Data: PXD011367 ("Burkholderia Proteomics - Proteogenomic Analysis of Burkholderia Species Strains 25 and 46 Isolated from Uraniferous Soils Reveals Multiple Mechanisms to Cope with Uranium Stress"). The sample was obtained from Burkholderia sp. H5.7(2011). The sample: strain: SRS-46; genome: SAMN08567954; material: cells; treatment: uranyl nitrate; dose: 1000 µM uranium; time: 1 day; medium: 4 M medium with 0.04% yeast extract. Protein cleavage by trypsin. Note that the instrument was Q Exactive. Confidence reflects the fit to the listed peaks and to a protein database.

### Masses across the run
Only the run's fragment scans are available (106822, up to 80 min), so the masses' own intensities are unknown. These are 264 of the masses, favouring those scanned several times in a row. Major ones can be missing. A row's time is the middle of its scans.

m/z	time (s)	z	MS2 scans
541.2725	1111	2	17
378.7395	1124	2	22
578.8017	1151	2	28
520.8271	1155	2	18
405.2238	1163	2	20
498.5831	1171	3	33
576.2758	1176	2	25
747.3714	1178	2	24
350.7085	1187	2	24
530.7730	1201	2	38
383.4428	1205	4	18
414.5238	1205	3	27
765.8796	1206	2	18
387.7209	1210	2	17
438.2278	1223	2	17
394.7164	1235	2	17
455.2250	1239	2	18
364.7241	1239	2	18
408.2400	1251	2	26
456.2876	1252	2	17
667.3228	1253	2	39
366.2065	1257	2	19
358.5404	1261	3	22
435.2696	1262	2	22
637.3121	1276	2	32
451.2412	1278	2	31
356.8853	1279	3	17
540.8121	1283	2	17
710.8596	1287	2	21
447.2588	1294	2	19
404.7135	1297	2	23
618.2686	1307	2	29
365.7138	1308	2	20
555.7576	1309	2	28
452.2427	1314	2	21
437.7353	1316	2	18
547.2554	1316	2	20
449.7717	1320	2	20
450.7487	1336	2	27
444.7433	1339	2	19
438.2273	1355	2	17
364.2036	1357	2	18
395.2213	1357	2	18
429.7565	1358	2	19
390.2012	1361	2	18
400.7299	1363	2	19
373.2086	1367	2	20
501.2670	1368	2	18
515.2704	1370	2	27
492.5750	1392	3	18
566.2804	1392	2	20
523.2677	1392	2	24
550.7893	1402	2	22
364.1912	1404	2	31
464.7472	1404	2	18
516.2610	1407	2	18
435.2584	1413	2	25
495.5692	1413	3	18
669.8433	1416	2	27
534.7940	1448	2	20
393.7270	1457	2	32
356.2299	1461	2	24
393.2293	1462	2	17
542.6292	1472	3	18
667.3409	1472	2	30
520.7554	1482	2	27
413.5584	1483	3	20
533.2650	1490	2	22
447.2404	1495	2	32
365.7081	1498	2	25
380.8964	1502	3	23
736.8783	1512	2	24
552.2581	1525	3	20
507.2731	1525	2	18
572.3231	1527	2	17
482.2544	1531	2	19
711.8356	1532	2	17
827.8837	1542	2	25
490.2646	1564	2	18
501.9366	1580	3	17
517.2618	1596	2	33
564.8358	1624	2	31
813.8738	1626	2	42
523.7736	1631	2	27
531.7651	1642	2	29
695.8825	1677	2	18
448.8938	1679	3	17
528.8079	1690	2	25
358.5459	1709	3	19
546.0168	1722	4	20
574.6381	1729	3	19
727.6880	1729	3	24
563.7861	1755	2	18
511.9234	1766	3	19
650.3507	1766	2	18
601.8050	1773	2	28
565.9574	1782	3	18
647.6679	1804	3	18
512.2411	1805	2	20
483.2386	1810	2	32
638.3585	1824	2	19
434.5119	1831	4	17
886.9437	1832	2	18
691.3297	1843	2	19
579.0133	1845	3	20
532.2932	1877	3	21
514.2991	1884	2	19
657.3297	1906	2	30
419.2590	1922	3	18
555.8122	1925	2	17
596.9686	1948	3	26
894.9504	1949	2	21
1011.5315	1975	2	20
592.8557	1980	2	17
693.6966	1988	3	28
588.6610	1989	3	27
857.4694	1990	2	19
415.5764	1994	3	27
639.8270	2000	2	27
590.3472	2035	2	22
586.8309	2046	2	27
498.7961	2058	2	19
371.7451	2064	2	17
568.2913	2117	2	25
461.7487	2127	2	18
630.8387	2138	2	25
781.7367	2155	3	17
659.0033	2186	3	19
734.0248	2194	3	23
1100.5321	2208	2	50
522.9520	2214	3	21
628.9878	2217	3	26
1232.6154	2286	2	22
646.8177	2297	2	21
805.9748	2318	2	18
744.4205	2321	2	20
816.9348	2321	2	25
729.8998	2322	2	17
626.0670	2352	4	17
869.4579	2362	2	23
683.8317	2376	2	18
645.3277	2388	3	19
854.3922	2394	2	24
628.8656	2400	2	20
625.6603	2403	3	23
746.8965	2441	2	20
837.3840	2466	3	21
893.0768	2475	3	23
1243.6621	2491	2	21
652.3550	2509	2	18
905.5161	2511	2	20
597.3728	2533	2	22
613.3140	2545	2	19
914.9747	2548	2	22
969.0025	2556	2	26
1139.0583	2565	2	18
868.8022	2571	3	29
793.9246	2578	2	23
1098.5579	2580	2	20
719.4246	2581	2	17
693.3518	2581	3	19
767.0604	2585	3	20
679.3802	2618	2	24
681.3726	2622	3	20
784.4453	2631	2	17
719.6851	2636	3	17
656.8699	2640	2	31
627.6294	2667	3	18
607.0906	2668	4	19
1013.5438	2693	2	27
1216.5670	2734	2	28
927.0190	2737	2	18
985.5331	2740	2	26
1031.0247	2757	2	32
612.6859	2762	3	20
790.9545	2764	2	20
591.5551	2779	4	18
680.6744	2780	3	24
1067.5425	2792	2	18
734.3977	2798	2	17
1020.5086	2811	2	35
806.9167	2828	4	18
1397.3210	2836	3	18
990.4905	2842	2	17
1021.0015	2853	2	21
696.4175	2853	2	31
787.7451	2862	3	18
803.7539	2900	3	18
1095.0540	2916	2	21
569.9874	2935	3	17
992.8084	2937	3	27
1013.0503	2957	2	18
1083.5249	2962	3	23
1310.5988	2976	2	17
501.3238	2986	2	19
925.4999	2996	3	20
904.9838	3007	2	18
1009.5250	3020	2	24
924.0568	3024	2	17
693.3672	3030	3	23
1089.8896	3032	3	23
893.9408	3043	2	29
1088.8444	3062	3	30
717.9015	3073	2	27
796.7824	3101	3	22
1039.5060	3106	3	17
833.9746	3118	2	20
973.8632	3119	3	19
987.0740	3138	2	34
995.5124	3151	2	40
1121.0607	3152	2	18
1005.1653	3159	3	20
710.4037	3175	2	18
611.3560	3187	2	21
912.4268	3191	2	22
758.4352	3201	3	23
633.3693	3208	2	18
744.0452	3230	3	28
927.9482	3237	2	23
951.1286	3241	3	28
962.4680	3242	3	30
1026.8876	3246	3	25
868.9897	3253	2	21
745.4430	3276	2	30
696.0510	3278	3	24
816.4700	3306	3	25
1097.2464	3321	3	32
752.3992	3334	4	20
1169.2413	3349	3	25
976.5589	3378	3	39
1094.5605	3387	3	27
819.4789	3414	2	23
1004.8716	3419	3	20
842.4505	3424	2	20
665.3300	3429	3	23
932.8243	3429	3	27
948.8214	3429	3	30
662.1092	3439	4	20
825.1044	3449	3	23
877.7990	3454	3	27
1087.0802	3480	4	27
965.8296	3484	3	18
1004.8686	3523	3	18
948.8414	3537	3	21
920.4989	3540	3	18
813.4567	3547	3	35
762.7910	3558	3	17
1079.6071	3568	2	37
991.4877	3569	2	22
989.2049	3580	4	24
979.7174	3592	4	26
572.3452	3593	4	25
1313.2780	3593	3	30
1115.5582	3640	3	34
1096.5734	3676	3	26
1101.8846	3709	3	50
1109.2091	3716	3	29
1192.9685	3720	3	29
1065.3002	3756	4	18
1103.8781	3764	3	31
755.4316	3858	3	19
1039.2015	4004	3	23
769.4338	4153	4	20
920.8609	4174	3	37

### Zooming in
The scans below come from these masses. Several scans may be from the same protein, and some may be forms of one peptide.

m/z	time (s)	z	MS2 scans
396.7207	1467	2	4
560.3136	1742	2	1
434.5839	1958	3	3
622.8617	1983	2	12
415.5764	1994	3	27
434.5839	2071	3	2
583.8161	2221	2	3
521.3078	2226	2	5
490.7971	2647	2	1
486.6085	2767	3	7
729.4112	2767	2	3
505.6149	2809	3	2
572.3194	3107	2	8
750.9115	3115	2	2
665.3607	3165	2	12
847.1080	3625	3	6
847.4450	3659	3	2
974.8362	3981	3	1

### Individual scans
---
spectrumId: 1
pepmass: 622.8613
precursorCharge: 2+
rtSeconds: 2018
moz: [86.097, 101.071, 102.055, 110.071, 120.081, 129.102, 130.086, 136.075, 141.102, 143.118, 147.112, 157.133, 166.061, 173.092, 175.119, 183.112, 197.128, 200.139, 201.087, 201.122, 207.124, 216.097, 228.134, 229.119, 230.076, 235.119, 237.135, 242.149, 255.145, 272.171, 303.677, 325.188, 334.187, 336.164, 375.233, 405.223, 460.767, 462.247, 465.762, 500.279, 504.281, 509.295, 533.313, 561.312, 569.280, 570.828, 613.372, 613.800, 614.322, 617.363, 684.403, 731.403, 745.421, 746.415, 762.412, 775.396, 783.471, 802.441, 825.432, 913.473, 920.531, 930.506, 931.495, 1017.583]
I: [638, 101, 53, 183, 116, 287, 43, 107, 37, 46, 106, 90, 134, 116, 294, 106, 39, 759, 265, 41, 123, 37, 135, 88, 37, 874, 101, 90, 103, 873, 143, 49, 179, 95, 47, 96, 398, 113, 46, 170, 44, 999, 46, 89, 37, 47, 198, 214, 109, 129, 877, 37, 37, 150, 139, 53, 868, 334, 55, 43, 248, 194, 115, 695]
Top hit: NLPHVAIVEPR - firm, 99%
Source protein: Large ribosomal subunit protein uL4 (rplD, A0A095FSX4, Burkholderia cepacia)
Fragment ions: y1 at 175.12; y2 at 272.17; y4 at 500.28; y5 at 613.37; y6 at 684.40; y7 at 783.47; y8 at 920.53; y8²⁺ at 460.77; y9 at 1017.58; y9²⁺ at 509.30; b2 at 228.13; b3 at 325.19; b4 at 462.25; b5 at 561.31; y2-NH3 at 255.15; y6-NH3²⁺ at 334.19; a2 at 200.14; int(VE-CO) at 201.12; int(PH-CO) at 207.12; int(VE) at 229.12; int(PH) at 235.12; int(HV) at 237.14; int(PHVA) at 405.22; L/I immonium at 86.10; E immonium at 102.06; H immonium at 110.07

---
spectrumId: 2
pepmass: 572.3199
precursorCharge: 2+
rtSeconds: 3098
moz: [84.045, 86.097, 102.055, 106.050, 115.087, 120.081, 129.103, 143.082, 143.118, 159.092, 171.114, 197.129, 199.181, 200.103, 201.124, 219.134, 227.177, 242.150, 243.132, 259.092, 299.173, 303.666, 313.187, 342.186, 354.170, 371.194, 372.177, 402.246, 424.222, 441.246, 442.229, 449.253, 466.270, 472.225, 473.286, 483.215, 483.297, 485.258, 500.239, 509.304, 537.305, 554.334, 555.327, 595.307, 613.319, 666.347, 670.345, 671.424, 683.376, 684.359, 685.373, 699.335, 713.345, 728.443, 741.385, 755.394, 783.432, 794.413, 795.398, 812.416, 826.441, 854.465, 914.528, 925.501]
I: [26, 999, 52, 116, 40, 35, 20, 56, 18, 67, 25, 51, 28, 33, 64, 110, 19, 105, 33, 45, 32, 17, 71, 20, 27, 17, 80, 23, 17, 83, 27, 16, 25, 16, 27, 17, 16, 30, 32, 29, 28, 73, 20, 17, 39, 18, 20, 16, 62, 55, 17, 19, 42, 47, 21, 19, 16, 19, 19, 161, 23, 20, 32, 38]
Top hit: AAVAQIEELLS - firm, 99%
Source protein: Large ribosomal subunit protein uL4 (rplD, A0A095FSX4, Burkholderia cepacia)
Fragment ions: y1 at 106.05; y2 at 219.13; b2 at 143.08; b3 at 242.15; b4 at 313.19; b5 at 441.25; b6 at 554.33; b7 at 683.38; b8 at 812.42; b9 at 925.50; y2-H2O at 201.12; y6-H2O at 685.37; b5-NH3 at 424.22; b6-NH3 at 537.31; b7-NH3 at 666.35; b8-H2O at 794.41; a2 at 115.09; int(AV-CO) at 143.12; int(AV) at 171.11; int(LL-CO) at 199.18; int(AQ) at 200.10; int(LL) at 227.18; int(IE) at 243.13; int(EE) at 259.09; int(VAQ) at 299.17; int(IEE-H2O) at 354.17; int(QIE) at 371.19; int(IEE) at 372.18; int(AQIE) at 442.23; int(IEEL) at 485.26; int(QIEE) at 500.24; E-H2O immonium at 84.05; L/I immonium at 86.10; E immonium at 102.06

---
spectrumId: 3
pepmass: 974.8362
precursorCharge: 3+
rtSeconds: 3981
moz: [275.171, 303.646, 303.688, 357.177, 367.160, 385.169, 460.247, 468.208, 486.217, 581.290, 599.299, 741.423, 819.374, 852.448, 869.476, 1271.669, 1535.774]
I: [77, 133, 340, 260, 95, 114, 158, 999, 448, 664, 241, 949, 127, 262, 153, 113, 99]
Top hit: unidentified

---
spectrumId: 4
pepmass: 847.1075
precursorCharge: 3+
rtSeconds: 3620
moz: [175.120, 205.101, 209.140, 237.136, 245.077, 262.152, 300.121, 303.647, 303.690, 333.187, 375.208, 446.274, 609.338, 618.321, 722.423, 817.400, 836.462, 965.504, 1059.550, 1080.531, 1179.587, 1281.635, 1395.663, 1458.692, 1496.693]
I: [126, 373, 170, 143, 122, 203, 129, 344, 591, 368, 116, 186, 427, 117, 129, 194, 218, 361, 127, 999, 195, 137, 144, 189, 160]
Top hit: AM(ox)GLESVLIITDTVDENLYLASR - fair, 80%; else TMGLDSVLIITDTVDENLYLASR - speculative, 5%
Fragment ions for the first candidate: y1 at 175.12; y2 at 262.15; y3 at 333.19; y4 at 446.27; y5 at 609.34; y6 at 722.42; y7 at 836.46; y8 at 965.50; y9 at 1080.53; y10 at 1179.59; y12 at 1395.66; b8 at 817.40; int(DE) at 245.08

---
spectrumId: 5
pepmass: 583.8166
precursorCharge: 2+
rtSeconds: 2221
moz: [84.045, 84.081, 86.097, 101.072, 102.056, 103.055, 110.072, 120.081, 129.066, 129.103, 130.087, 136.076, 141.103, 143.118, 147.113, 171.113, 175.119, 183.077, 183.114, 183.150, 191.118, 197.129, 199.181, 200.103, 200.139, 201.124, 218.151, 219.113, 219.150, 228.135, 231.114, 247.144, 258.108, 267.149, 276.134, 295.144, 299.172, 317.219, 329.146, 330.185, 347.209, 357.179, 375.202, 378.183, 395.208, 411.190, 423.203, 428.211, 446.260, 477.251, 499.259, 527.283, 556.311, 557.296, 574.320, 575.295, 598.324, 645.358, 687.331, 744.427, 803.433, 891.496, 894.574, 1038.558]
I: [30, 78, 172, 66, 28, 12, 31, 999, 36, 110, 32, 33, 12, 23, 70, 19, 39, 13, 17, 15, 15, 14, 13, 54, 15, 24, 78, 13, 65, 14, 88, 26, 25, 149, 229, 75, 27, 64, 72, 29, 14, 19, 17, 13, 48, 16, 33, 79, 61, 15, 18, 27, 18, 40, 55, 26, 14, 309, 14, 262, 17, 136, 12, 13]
Top hit: GAFFVAQEVAK - firm, 99%
Source protein: Short chain dehydrogenase family protein (DM43_3342, A0AA88Z411, Burkholderia cepacia)
Fragment ions: y1 at 147.11; y2 at 218.15; y3 at 317.22; y4 at 446.26; y5 at 574.32; y6 at 645.36; y7 at 744.43; y8 at 891.50; y9 at 1038.56; b2 at 129.07; b3 at 276.13; b4 at 423.20; y1-H2O at 129.10; y1-NH3 at 130.09; y2-H2O at 200.14; y2-NH3 at 201.12; y5-H2O at 556.31; y5-NH3 at 557.30; a2 at 101.07; a4 at 395.21; int(VA-CO) at 143.12; int(VA) at 171.11; int(AF-CO) at 191.12; int(AQ) at 200.10; int(AF) at 219.11; int(FV-CO) at 219.15; int(FV) at 247.14; int(QE) at 258.11; int(FF-CO) at 267.15; int(FF) at 295.14; int(VAQ) at 299.17; int(AQE) at 329.15; int(QEV) at 357.18; int(VAQE) at 428.21; E-H2O immonium at 84.05; K-NH3 immonium at 84.08; E immonium at 102.06; F immonium at 120.08

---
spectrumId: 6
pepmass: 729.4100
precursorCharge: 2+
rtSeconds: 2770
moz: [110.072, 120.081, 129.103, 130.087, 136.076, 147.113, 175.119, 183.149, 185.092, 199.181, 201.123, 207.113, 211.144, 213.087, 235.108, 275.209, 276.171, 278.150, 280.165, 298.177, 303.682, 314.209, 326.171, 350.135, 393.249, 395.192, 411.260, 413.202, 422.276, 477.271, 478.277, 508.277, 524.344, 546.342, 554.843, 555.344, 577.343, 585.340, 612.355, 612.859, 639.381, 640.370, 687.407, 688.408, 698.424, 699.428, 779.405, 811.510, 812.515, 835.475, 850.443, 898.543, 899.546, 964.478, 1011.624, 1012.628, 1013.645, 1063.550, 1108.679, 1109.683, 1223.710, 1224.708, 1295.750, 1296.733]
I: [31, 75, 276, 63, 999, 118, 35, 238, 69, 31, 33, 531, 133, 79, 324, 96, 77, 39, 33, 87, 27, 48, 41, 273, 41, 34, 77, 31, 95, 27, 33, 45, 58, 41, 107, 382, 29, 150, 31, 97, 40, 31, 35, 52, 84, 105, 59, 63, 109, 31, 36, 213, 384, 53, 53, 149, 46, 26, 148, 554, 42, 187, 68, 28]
Top hit: YADPLSLIYFKK - firm, 99%
Source protein: Large ribosomal subunit protein uL4 (rplD, A0A095FSX4, Burkholderia cepacia)
Fragment ions: y1 at 147.11; y2 at 275.21; y3 at 422.28; y4 at 585.34; y5 at 698.42; y6 at 811.51; y7 at 898.54; y8 at 1011.62; y9 at 1108.68; y9²⁺ at 554.84; y10 at 1223.71; y10²⁺ at 612.36; b2 at 235.11; b3 at 350.14; y1-H2O at 129.10; y1-NH3 at 130.09; a2 at 207.11; int(PL-CO) at 183.15; int(DP-CO) at 185.09; int(LS) at 201.12; int(PL) at 211.14; int(DP) at 213.09; int(FK) at 276.17; int(PLS-H2O) at 280.17; int(PLS) at 298.18; int(LSL) at 314.21; int(DPL) at 326.17; int(PLSL) at 411.26; int(DPLS) at 413.20; int(SLIY) at 477.27; int(PLSLI) at 524.34; int(PLSLIY) at 687.41; F immonium at 120.08; Y immonium at 136.08
Probable second peptide in the scan: LLNENGQEGAVVNASDVVFGR [z=3] - y1 at 175.12; y4 at 478.28; y5 at 577.34; y7 at 779.41; y8 at 850.44; y10 at 1063.55

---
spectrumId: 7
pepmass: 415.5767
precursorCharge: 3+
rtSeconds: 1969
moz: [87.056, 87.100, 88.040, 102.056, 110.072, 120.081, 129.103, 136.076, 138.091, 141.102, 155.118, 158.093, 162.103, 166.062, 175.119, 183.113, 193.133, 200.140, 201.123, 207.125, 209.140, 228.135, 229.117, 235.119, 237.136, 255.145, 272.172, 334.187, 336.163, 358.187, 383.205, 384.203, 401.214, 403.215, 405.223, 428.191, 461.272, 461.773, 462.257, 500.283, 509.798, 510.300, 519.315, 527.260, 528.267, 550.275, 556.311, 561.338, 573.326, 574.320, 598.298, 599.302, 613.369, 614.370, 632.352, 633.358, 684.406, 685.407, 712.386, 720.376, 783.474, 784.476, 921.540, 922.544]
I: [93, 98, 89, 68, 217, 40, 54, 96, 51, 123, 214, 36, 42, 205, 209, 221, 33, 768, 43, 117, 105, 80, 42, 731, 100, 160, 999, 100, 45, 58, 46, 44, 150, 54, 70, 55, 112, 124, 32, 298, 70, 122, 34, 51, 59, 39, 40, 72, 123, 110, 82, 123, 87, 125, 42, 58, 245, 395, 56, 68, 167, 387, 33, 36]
The same neutral mass as scan 1, at another charge. The peaks in common include that scan's b2, y1, y2, y4, y5, y6 and y7.
Top hit: NLPHVAIVEPR - firm, 99%
Source protein: Large ribosomal subunit protein uL4 (rplD, A0A095FSX4, Burkholderia cepacia)
Fragment ions: y1 at 175.12; y2 at 272.17; y3 at 401.21; y4 at 500.28; y5 at 613.37; y6 at 684.41; y7 at 783.47; b2 at 228.14; b6 at 632.35; y1-NH3 at 158.09; y2-NH3 at 255.15; y3-H2O at 383.21; a1 at 87.06; a2 at 200.14; int(VE-CO) at 201.12; int(PH-CO) at 207.13; int(HV-CO) at 209.14; int(VE) at 229.12; int(PH) at 235.12; int(HV) at 237.14; int(PHV) at 334.19; int(PHVA) at 405.22; E immonium at 102.06; H immonium at 110.07

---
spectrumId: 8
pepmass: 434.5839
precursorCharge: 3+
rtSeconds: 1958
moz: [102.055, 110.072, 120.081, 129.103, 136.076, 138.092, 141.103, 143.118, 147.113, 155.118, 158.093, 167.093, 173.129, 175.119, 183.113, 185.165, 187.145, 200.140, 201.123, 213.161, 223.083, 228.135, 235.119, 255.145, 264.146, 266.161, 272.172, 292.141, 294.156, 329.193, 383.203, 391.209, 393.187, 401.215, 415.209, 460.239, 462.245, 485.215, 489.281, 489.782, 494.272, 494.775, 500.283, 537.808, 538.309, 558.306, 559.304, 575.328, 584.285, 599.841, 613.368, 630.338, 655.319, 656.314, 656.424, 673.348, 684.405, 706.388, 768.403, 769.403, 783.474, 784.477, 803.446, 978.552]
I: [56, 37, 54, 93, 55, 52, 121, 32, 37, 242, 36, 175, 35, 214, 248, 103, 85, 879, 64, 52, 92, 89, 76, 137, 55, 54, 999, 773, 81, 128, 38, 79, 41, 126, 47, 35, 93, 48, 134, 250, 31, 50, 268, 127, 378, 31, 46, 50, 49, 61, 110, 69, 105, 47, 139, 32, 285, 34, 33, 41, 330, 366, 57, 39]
Relative to scan 7, the neutral mass is about 57.02 Da heavier. The peaks in common include that scan's b2, y1, y2, y3, y4, y5, y6 and y7.
Top hit: NLPH(cam)VAIVEPR - fair, 75%
Source protein: Large ribosomal subunit protein uL4 (rplD, A0A095FSX4, Burkholderia cepacia), if the peptide is right
Fragment ions: y1 at 175.12; y2 at 272.17; y3 at 401.22; y4 at 500.28; y5 at 613.37; y6 at 684.41; y7 at 783.47; y8²⁺ at 489.28; y9²⁺ at 537.81; b2 at 228.14; y1-NH3 at 158.09; y2-NH3 at 255.15; y3-H2O at 383.20; a2 at 200.14; int(IV-CO) at 185.17; int(IV) at 213.16; int(PH(cam)-CO) at 264.15; int(H(cam)V-CO) at 266.16; int(PH(cam)) at 292.14; int(H(cam)V) at 294.16; int(PH(cam)V) at 391.21; int(PH(cam)VA) at 462.25; int(PH(cam)VAI) at 575.33; E immonium at 102.06; H immonium at 110.07

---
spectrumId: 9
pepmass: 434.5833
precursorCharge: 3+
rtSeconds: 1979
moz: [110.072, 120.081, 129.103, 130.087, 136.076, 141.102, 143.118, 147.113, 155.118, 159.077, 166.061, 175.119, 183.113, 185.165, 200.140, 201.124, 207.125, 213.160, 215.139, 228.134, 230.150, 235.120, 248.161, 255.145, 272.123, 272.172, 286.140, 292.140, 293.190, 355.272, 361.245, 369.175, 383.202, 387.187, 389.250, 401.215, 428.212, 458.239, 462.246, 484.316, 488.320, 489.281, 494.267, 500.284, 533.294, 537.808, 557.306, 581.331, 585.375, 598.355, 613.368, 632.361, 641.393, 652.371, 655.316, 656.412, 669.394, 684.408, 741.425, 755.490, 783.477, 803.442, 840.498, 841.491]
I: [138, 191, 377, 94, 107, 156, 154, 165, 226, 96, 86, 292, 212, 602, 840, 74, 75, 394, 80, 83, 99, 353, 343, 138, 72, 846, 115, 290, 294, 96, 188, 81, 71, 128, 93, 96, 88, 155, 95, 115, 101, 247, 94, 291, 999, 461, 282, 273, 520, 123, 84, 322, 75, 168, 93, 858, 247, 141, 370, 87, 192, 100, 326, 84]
Top hit: NLPHVAIVE(cam)PR - tentative, 40%; else NLPH(cam)VAIVEPR - speculative, 15%
Source protein: Large ribosomal subunit protein uL4 (rplD, A0A095FSX4, Burkholderia cepacia), if the peptide is right
Fragment ions for the first candidate: y1 at 175.12; y2 at 272.17; y3 at 458.24; y4 at 557.31; y6 at 741.43; y7 at 840.50; y8²⁺ at 489.28; y9²⁺ at 537.81; b2 at 228.13; b4 at 462.25; y2-NH3 at 255.15; a2 at 200.14; H immonium at 110.07

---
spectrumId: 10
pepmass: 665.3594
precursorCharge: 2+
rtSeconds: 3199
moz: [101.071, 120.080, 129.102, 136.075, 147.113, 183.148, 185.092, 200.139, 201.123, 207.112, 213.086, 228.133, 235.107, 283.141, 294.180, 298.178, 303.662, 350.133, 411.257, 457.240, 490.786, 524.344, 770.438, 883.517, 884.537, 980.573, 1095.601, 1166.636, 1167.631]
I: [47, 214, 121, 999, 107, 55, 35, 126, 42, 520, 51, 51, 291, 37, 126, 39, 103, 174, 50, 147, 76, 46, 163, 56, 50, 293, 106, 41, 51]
Against scan 6, the neutral mass is about 128.10 Da lighter. Shared peaks include scan 6's b2, b3 and y1. Moved by the same mass: that scan's y3 to 294.18 (y2 here), y4 to 457.24 (y3 here), y7 to 770.44 (y6 here), y8 to 883.52 (y7 here), y9 to 980.57 (y8 here).
Top hit: YADPLSLIYFK - firm, 99%
Source protein: Large ribosomal subunit protein uL4 (rplD, A0A095FSX4, Burkholderia cepacia)
Fragment ions: y1 at 147.11; y2 at 294.18; y3 at 457.24; y6 at 770.44; y7 at 883.52; y8 at 980.57; y8²⁺ at 490.79; y9 at 1095.60; y10 at 1166.64; b2 at 235.11; b3 at 350.13; y1-H2O at 129.10; a2 at 207.11; int(DP-CO) at 185.09; int(LS) at 201.12; int(DP) at 213.09; int(PLSL) at 411.26; int(PLSLI) at 524.34; F immonium at 120.08; Y immonium at 136.08; y10+i at 1167.63

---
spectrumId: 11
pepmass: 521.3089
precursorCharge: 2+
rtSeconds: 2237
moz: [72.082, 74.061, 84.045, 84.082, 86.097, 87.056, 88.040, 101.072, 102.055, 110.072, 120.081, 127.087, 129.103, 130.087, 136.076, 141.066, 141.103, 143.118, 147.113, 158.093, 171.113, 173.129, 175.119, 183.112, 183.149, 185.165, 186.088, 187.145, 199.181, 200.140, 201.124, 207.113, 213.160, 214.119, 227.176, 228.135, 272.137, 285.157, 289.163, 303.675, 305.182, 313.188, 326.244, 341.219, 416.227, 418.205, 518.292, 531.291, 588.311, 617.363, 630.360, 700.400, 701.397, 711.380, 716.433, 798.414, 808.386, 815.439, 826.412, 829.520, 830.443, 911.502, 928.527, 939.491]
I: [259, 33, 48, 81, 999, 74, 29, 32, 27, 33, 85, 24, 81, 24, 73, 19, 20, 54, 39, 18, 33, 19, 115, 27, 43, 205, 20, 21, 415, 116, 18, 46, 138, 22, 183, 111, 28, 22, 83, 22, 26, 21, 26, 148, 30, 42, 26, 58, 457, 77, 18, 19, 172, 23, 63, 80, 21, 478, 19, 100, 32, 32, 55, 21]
Top hit: LLNLGLENR - firm, 99%
Source protein: ABC transporter ATP-binding protein (VL15_17075, A0A0J5WUW8, Burkholderia cepacia)
Fragment ions: y1 at 175.12; y2 at 289.16; y3 at 418.21; y4 at 531.29; y5 at 588.31; y6 at 701.40; y7 at 815.44; y8 at 928.53; b2 at 227.18; b3 at 341.22; y1-NH3 at 158.09; y2-NH3 at 272.14; y7-NH3 at 798.41; y8-NH3 at 911.50; a2 at 199.18; int(LG-CO) at 143.12; int(LG) at 171.11; int(LN-CO) at 200.14; int(LN) at 228.14; int(NLG) at 285.16; E-H2O immonium at 84.05; L/I immonium at 86.10; N immonium at 87.06; E immonium at 102.06

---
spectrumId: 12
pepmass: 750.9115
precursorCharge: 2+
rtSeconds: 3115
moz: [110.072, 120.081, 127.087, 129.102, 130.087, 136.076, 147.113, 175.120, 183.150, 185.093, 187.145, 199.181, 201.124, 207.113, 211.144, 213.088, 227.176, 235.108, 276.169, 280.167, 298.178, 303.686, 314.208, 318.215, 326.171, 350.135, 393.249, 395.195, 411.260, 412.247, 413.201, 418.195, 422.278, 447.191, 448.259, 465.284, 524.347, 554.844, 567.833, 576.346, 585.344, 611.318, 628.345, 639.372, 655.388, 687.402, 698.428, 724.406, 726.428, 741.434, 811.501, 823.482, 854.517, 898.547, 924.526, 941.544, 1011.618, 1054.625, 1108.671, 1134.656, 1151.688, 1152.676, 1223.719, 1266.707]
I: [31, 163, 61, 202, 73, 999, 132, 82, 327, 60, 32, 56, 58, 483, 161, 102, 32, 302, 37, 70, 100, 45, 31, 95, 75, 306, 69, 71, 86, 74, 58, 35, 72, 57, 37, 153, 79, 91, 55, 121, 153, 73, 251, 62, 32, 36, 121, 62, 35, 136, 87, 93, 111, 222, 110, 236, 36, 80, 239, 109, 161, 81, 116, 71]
Relative to scan 6, the neutral mass is about 43.00 Da heavier. Recurring here: scan 6's b2, b3 and y1. Moved by the same mass: scan 6's y2 to 318.22, y3 to 465.28, y4 to 628.35, y5 to 741.43, y6 to 854.52.
Top hit: YADPLSLIYFK(carb)K - good, 90%
Source protein: Large ribosomal subunit protein uL4 (rplD, A0A095FSX4, Burkholderia cepacia)
Fragment ions: y1 at 147.11; y2 at 318.22; y3 at 465.28; y4 at 628.35; y5 at 741.43; y6 at 854.52; y7 at 941.54; y8 at 1054.63; y9 at 1151.69; y9²⁺ at 576.35; y10 at 1266.71; b2 at 235.11; b3 at 350.14; b4 at 447.19; y1-H2O at 129.10; y1-NH3 at 130.09; y3-NH3 at 448.26; y4-NH3 at 611.32; y5-NH3 at 724.41; y7-NH3 at 924.53; y9-NH3 at 1134.66; y9-NH3²⁺ at 567.83; a2 at 207.11; int(PL-CO) at 183.15; int(DP-CO) at 185.09; int(LI-CO) at 199.18; int(LS) at 201.12; int(PL) at 211.14; int(DP) at 213.09; int(LI) at 227.18; int(PLS-H2O) at 280.17; int(PLS) at 298.18; int(LSL) at 314.21; int(DPL) at 326.17; int(PLSL) at 411.26; int(DPLS) at 413.20; int(PLSLI) at 524.35; F immonium at 120.08; Y immonium at 136.08

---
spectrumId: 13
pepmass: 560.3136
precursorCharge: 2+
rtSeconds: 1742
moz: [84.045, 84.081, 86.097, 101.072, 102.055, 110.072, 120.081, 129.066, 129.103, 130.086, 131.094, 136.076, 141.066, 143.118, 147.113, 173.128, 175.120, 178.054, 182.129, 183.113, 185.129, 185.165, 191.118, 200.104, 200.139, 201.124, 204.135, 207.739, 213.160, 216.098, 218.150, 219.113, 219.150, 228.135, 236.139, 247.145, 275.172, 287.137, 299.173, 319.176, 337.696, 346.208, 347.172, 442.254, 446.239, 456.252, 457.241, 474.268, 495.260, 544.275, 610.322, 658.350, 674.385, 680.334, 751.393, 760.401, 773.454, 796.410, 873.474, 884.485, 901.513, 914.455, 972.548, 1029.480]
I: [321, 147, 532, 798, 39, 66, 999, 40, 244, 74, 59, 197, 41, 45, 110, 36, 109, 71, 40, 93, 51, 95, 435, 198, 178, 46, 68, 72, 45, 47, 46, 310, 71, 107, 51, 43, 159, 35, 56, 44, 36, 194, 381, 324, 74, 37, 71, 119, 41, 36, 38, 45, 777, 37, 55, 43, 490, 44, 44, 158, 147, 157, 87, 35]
Top hit: FAQVLSQAGAK - firm, 99%
Source protein: Short chain dehydrogenase family protein (DM43_3342, A0AA88Z411, Burkholderia cepacia)
Fragment ions: y1 at 147.11; y2 at 218.15; y3 at 275.17; y4 at 346.21; y5 at 474.27; y7 at 674.39; y7²⁺ at 337.70; y8 at 773.45; y9 at 901.51; y10 at 972.55; b2 at 219.11; b3 at 347.17; b4 at 446.24; y1-H2O at 129.10; y1-NH3 at 130.09; y2-H2O at 200.14; y2-NH3 at 201.12; y5-NH3 at 457.24; y6-NH3 at 544.28; y9-NH3 at 884.49; y9-H2O²⁺ at 442.25; a2 at 191.12; a3 at 319.18; int(AG) at 129.07; int(VL-CO) at 185.17; int(AQ) at 200.10; int(VL) at 213.16; int(SQ) at 216.10; int(QV) at 228.14; int(SQA) at 287.14; int(AQV) at 299.17; Q-NH3 immonium at 84.05; K-NH3 immonium at 84.08; L/I immonium at 86.10; Q immonium at 101.07; F immonium at 120.08

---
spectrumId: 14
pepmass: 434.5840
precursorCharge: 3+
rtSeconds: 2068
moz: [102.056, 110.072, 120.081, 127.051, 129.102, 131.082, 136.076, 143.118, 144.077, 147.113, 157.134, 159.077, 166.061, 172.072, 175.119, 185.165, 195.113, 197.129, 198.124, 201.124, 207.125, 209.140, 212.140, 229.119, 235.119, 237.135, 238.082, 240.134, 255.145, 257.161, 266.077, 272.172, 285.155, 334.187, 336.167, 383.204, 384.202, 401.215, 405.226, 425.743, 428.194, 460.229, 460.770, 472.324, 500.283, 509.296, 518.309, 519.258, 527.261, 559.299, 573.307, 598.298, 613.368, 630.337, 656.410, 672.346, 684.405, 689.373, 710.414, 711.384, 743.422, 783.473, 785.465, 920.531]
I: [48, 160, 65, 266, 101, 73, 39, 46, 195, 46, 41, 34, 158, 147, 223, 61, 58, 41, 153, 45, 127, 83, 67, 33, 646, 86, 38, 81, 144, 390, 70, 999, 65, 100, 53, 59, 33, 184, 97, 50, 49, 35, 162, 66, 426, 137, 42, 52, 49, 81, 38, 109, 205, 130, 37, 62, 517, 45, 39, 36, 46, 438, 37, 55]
Against scan 7, the neutral mass is about 57.02 Da heavier. Recurring here: scan 7's y1, y2, y3, y4, y5, y6 and y7. Shifted by that mass: scan 7's b2 to 285.16, b6 to 689.37.
Top hit: (cam)-NLPHVAIVEPR - good, 90%
Source protein: Large ribosomal subunit protein uL4 (rplD, A0A095FSX4, Burkholderia cepacia)
Fragment ions: y1 at 175.12; y2 at 272.17; y3 at 401.22; y4 at 500.28; y5 at 613.37; y6 at 684.41; y7 at 783.47; y8 at 920.53; y8²⁺ at 460.77; y9²⁺ at 509.30; b1 at 172.07; b2 at 285.16; b6 at 689.37; y2-NH3 at 255.15; y3-H2O at 383.20; b6-NH3 at 672.35; a1 at 144.08; a2 at 257.16; int(VE-CO) at 201.12; int(PH-CO) at 207.13; int(HV-CO) at 209.14; int(VE) at 229.12; int(PH) at 235.12; int(HV) at 237.14; int(PHV) at 334.19; int(PHVA) at 405.23; int(PHVAI) at 518.31; E immonium at 102.06; H immonium at 110.07

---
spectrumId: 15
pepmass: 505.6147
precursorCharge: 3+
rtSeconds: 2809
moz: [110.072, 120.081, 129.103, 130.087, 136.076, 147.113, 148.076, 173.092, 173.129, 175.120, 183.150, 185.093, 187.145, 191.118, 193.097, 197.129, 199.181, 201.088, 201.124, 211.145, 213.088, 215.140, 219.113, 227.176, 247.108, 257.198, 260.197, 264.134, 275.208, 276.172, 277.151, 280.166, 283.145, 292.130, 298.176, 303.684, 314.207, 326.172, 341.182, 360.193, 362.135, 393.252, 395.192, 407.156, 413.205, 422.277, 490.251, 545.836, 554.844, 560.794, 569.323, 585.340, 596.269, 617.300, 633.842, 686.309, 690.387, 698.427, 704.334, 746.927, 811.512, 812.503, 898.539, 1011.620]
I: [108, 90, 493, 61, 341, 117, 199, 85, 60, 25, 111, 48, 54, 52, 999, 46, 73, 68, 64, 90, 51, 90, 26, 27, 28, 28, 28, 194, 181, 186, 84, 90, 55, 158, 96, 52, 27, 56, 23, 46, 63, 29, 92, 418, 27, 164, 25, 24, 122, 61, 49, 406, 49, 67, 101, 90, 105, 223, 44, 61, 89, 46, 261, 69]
Relative to scan 6, the neutral mass is about 57.02 Da heavier. Shared peaks include that scan's y2, y3, y4, y5, y6, y7, y8 and y9²⁺. Moved by the same mass: scan 6's b2 to 292.13, b3 to 407.16.
Top hit: (cam)-YADPLSLIYFKK - fair, 70%
Source protein: Large ribosomal subunit protein uL4 (rplD, A0A095FSX4, Burkholderia cepacia), if the peptide is right
Fragment ions: y1 at 147.11; y2 at 275.21; y3 at 422.28; y4 at 585.34; y5 at 698.43; y6 at 811.51; y7 at 898.54; y8 at 1011.62; y9²⁺ at 554.84; b2 at 292.13; b3 at 407.16; b5 at 617.30; b6 at 704.33; y1-H2O at 129.10; y1-NH3 at 130.09; y2-H2O at 257.20; y9-H2O²⁺ at 545.84; b6-H2O at 686.31; a1 at 193.10; a2 at 264.13; int(LS-CO) at 173.13; int(PL-CO) at 183.15; int(DP-CO) at 185.09; int(LI-CO) at 199.18; int(LS) at 201.12; int(PL) at 211.15; int(DP) at 213.09; int(LI) at 227.18; int(FK) at 276.17; int(PLS-H2O) at 280.17; int(PLS) at 298.18; int(LSL) at 314.21; int(DPL) at 326.17; int(DPLS) at 413.21; F immonium at 120.08; Y immonium at 136.08

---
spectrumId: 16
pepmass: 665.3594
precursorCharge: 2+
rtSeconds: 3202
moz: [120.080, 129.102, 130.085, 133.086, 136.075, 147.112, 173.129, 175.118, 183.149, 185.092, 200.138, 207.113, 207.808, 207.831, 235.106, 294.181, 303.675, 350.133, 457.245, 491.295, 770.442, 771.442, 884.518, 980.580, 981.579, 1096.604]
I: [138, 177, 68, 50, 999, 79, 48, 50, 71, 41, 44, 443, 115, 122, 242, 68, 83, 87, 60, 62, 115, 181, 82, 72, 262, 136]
The same precursor as scan 10 and at about the same time. Recurring here: that scan's b2, b3, y1, y2, y3, y6 and y8.
Top hit: YADPLSLIYFK - firm, 99%
Source protein: Large ribosomal subunit protein uL4 (rplD, A0A095FSX4, Burkholderia cepacia)
Fragment ions: y1 at 147.11; y2 at 294.18; y3 at 457.25; y6 at 770.44; y8 at 980.58; b2 at 235.11; b3 at 350.13; y1-H2O at 129.10; y1-NH3 at 130.09; a2 at 207.11; F immonium at 120.08; Y immonium at 136.08

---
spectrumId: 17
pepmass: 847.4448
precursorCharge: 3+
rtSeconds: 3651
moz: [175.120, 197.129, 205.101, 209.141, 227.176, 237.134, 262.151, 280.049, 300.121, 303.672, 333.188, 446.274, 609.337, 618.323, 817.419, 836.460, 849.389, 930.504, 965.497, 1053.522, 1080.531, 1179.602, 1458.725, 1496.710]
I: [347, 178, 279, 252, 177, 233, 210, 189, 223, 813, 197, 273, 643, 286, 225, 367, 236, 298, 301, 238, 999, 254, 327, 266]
Top hit: TMGLDSVLIITDTVDENLYLASR isolated at M+1 - fair, 75%; else AM(ox)GLESVLIITDTVDENLYLASR isolated at M+1 - speculative, 25%
Source protein: Large ribosomal subunit protein uL4 (rplD, A0A095FSX4, Burkholderia cepacia), if the peptide is right
Fragment ions for the first candidate: y1 at 175.12; y2 at 262.15; y3 at 333.19; y4 at 446.27; y5 at 609.34; y7 at 836.46; y8 at 965.50; y9 at 1080.53; y10 at 1179.60; y13 at 1496.71; b8 at 817.42; b9 at 930.50; a2 at 205.10; int(LI) at 227.18

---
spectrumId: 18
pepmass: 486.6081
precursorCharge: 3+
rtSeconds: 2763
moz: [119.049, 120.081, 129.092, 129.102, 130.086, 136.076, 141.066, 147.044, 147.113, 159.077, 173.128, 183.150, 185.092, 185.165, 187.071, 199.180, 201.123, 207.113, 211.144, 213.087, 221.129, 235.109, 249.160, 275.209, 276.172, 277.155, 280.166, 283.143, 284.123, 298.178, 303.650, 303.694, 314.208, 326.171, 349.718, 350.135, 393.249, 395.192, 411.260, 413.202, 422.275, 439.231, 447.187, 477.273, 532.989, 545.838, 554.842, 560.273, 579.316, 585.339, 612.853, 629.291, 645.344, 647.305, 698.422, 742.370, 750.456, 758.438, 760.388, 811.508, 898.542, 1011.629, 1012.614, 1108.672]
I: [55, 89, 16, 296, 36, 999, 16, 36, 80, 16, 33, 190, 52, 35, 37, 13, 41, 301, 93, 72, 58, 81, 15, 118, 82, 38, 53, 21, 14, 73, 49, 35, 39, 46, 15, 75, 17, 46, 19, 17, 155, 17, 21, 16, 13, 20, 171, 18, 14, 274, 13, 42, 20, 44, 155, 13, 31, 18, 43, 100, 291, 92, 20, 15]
The same neutral mass as scan 6, at another charge and at about the same time. Recurring here: scan 6's y3, y4, y5, y6, y7, y8, y9 and y9²⁺.
Top hit: YADPLSLIYFKK - firm, 99%
Source protein: Large ribosomal subunit protein uL4 (rplD, A0A095FSX4, Burkholderia cepacia)
Fragment ions: y1 at 147.11; y2 at 275.21; y3 at 422.28; y4 at 585.34; y5 at 698.42; y5²⁺ at 349.72; y6 at 811.51; y7 at 898.54; y8 at 1011.63; y9 at 1108.67; y9²⁺ at 554.84; b2 at 235.11; b3 at 350.14; b4 at 447.19; b5 at 560.27; b6 at 647.31; b7 at 760.39; y1-H2O at 129.10; y1-NH3 at 130.09; y9-H2O²⁺ at 545.84; b6-H2O at 629.29; b7-H2O at 742.37; a2 at 207.11; int(AD-CO) at 159.08; int(LS-CO) at 173.13; int(PL-CO) at 183.15; int(DP-CO) at 185.09; int(AD) at 187.07; int(LS) at 201.12; int(PL) at 211.14; int(DP) at 213.09; int(IY-CO) at 249.16; int(FK) at 276.17; int(IY) at 277.16; int(PLS-H2O) at 280.17; int(ADP) at 284.12; int(PLS) at 298.18; int(LSL) at 314.21; int(DPL) at 326.17; int(PLSL) at 411.26; int(DPLS) at 413.20; int(YFK) at 439.23; int(SLIY) at 477.27; F immonium at 120.08; Y immonium at 136.08

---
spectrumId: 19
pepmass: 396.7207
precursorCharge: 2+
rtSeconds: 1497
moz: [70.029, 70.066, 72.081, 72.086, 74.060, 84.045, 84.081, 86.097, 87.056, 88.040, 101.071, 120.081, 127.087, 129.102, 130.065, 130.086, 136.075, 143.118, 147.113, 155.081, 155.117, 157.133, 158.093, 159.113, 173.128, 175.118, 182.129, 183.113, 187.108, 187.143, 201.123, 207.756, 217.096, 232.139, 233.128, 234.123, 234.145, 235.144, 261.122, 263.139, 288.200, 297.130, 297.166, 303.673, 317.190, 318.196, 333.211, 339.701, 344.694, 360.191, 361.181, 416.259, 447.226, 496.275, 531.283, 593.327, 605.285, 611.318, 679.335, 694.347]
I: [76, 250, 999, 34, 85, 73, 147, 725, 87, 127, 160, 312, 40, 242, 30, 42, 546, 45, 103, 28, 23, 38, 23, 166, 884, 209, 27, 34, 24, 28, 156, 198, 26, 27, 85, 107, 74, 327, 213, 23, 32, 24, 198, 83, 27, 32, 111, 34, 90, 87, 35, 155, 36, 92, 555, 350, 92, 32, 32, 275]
Top hit: not identified

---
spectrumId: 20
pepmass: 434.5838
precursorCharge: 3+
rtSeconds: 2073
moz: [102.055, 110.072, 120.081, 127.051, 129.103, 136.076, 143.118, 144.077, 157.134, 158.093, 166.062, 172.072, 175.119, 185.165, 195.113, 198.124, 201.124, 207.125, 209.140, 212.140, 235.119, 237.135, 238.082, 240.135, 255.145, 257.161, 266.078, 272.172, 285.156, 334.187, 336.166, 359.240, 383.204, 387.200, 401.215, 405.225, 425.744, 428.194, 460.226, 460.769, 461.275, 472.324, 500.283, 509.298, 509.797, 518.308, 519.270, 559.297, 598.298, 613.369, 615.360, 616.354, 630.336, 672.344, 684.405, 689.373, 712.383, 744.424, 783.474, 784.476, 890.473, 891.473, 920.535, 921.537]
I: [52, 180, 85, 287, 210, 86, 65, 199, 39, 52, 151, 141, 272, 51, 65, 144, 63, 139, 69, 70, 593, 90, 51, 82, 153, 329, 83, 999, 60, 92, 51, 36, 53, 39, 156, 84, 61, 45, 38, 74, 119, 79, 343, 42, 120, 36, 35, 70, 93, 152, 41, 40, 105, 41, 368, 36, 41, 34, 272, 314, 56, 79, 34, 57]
The same precursor as scan 14 and at about the same time. Recurring here: that scan's y3, y4, y5, y6, y7, y8, y8²⁺ and y9²⁺.
Top hit: (cam)-NLPHVAIVEPR - good, 90%
Source protein: Large ribosomal subunit protein uL4 (rplD, A0A095FSX4, Burkholderia cepacia)
Fragment ions: y1 at 175.12; y2 at 272.17; y3 at 401.22; y4 at 500.28; y5 at 613.37; y6 at 684.41; y7 at 783.47; y8 at 920.54; y8²⁺ at 460.77; y9²⁺ at 509.30; b1 at 172.07; b2 at 285.16; b4 at 519.27; b6 at 689.37; y1-NH3 at 158.09; y2-NH3 at 255.15; y3-H2O at 383.20; b6-NH3 at 672.34; a1 at 144.08; a2 at 257.16; int(PH-CO) at 207.13; int(HV-CO) at 209.14; int(PH) at 235.12; int(HV) at 237.14; int(PHV) at 334.19; int(PHVA) at 405.23; int(PHVAI) at 518.31; E immonium at 102.06; H immonium at 110.07

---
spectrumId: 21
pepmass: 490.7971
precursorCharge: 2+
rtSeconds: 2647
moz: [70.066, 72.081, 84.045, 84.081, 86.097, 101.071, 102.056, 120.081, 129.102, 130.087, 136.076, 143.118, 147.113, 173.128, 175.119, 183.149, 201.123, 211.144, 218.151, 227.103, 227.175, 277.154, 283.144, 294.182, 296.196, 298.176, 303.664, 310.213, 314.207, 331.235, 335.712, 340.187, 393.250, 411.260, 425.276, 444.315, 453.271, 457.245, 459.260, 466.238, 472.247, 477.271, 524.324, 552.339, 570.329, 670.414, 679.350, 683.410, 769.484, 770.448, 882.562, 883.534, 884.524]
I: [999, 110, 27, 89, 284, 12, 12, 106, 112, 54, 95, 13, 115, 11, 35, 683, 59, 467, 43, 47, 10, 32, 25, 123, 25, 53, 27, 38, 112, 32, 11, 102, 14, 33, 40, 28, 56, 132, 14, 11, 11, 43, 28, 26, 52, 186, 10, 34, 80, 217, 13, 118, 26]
Compared with scan 10, this peptide measures about 349.12 Da lighter. Shared peaks include scan 10's y1, y2, y3, y6 and y7.
Top hit: PLSLIYFK - firm, 99%
Source protein: Large ribosomal subunit protein uL4 (rplD, A0A095FSX4, Burkholderia cepacia)
Fragment ions: y1 at 147.11; y2 at 294.18; y3 at 457.25; y4 at 570.33; y5 at 683.41; y6 at 770.45; y7 at 883.53; b2 at 211.14; b3 at 298.18; b4 at 411.26; y1-H2O at 129.10; y1-NH3 at 130.09; y2-NH3 at 277.15; b4-H2O at 393.25; a2 at 183.15; int(LS-CO) at 173.13; int(LS) at 201.12; int(LI) at 227.18; int(LSL-H2O) at 296.20; int(LSL) at 314.21; int(SLIY) at 477.27; P immonium at 70.07; K-NH3 immonium at 84.08; L/I immonium at 86.10; F immonium at 120.08; Y immonium at 136.08

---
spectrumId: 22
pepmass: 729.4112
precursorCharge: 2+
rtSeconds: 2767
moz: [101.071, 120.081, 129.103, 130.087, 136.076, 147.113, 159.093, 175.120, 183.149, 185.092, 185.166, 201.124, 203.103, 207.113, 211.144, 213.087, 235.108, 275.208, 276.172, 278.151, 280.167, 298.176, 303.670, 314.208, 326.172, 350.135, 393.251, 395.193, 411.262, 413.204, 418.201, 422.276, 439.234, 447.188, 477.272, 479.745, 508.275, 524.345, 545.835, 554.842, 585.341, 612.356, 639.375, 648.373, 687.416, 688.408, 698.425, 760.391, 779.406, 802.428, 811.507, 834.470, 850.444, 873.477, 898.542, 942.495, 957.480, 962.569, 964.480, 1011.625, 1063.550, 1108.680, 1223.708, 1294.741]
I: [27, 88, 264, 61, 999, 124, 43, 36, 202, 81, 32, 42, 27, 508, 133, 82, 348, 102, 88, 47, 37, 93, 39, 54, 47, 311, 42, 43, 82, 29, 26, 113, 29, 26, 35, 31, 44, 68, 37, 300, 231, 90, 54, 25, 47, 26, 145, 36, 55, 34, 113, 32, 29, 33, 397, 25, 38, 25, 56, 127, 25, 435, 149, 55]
Same precursor as scan 6 and at about the same time. Shared peaks include that scan's y5, y6, y7, y8, y9, y9²⁺, y10 and y10²⁺.
Top hit: YADPLSLIYFKK - firm, 99%
Source protein: Large ribosomal subunit protein uL4 (rplD, A0A095FSX4, Burkholderia cepacia)
Fragment ions: y1 at 147.11; y2 at 275.21; y3 at 422.28; y4 at 585.34; y5 at 698.43; y6 at 811.51; y7 at 898.54; y8 at 1011.63; y9 at 1108.68; y9²⁺ at 554.84; y10 at 1223.71; y10²⁺ at 612.36; y11 at 1294.74; b2 at 235.11; b3 at 350.14; b4 at 447.19; b7 at 760.39; b8 at 873.48; y1-H2O at 129.10; y1-NH3 at 130.09; y9-H2O²⁺ at 545.84; a2 at 207.11; int(PL-CO) at 183.15; int(DP-CO) at 185.09; int(LS) at 201.12; int(PL) at 211.14; int(DP) at 213.09; int(FK) at 276.17; int(PLS-H2O) at 280.17; int(PLS) at 298.18; int(LSL) at 314.21; int(DPL) at 326.17; int(PLSL) at 411.26; int(DPLS) at 413.20; int(YFK) at 439.23; int(SLIY) at 477.27; int(PLSLI) at 524.35; F immonium at 120.08; Y immonium at 136.08
Probable second peptide in the scan: LLNENGQEGAVVNASDVVFGR [z=3] - y1 at 175.12; y7 at 779.41; y8 at 850.44; y9 at 964.48; y10 at 1063.55

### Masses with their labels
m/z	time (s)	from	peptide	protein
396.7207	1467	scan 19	unlabelled	-
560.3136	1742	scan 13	FAQVLSQAGAK	Short chain dehydrogenase family protein (A0AA88Z411)
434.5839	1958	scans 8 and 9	NLPH(cam)VAIVEPR (uncertain)	rplD, if the peptide is right
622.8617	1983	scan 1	NLPHVAIVEPR	rplD
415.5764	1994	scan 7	NLPHVAIVEPR	rplD
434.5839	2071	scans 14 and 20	(cam)-NLPHVAIVEPR	rplD
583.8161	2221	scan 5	GAFFVAQEVAK	Short chain dehydrogenase family protein (A0AA88Z411)
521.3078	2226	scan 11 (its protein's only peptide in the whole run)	LLNLGLENR	ABC transporter ATP-binding protein (A0A0J5WUW8) (rests on one peptide)
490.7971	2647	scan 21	PLSLIYFK	rplD
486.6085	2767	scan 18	YADPLSLIYFKK	rplD
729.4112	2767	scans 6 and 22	YADPLSLIYFKK	rplD
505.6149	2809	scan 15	(cam)-YADPLSLIYFKK (uncertain)	rplD, if the peptide is right
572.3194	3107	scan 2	AAVAQIEELLS	rplD
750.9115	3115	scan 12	YADPLSLIYFK(carb)K	rplD
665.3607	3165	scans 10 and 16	YADPLSLIYFK	rplD
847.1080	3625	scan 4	AM(ox)GLESVLIITDTVDENLYLASR (uncertain)	-
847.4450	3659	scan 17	TMGLDSVLIITDTVDENLYLASR isolated at M+1 (uncertain)	rplD, if the peptide is right
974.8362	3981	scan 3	unlabelled	-

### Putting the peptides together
- Scans 1, 2, 6, 7, 10, 12, 14, 16, 18, 20, 21 and 22: 5 peptides of Large ribosomal subunit protein uL4 (rplD, A0A095FSX4, Burkholderia cepacia). These scans cover residues 168-190 and 196-206 of its 206 residues. Scans 8, 9, 15 and 17 may belong here too.
- Scans 5 and 13: 2 peptides of Short chain dehydrogenase family protein (DM43_3342, A0AA88Z411, Burkholderia cepacia). These scans cover residues 25-35 and 120-130 of its 260 residues.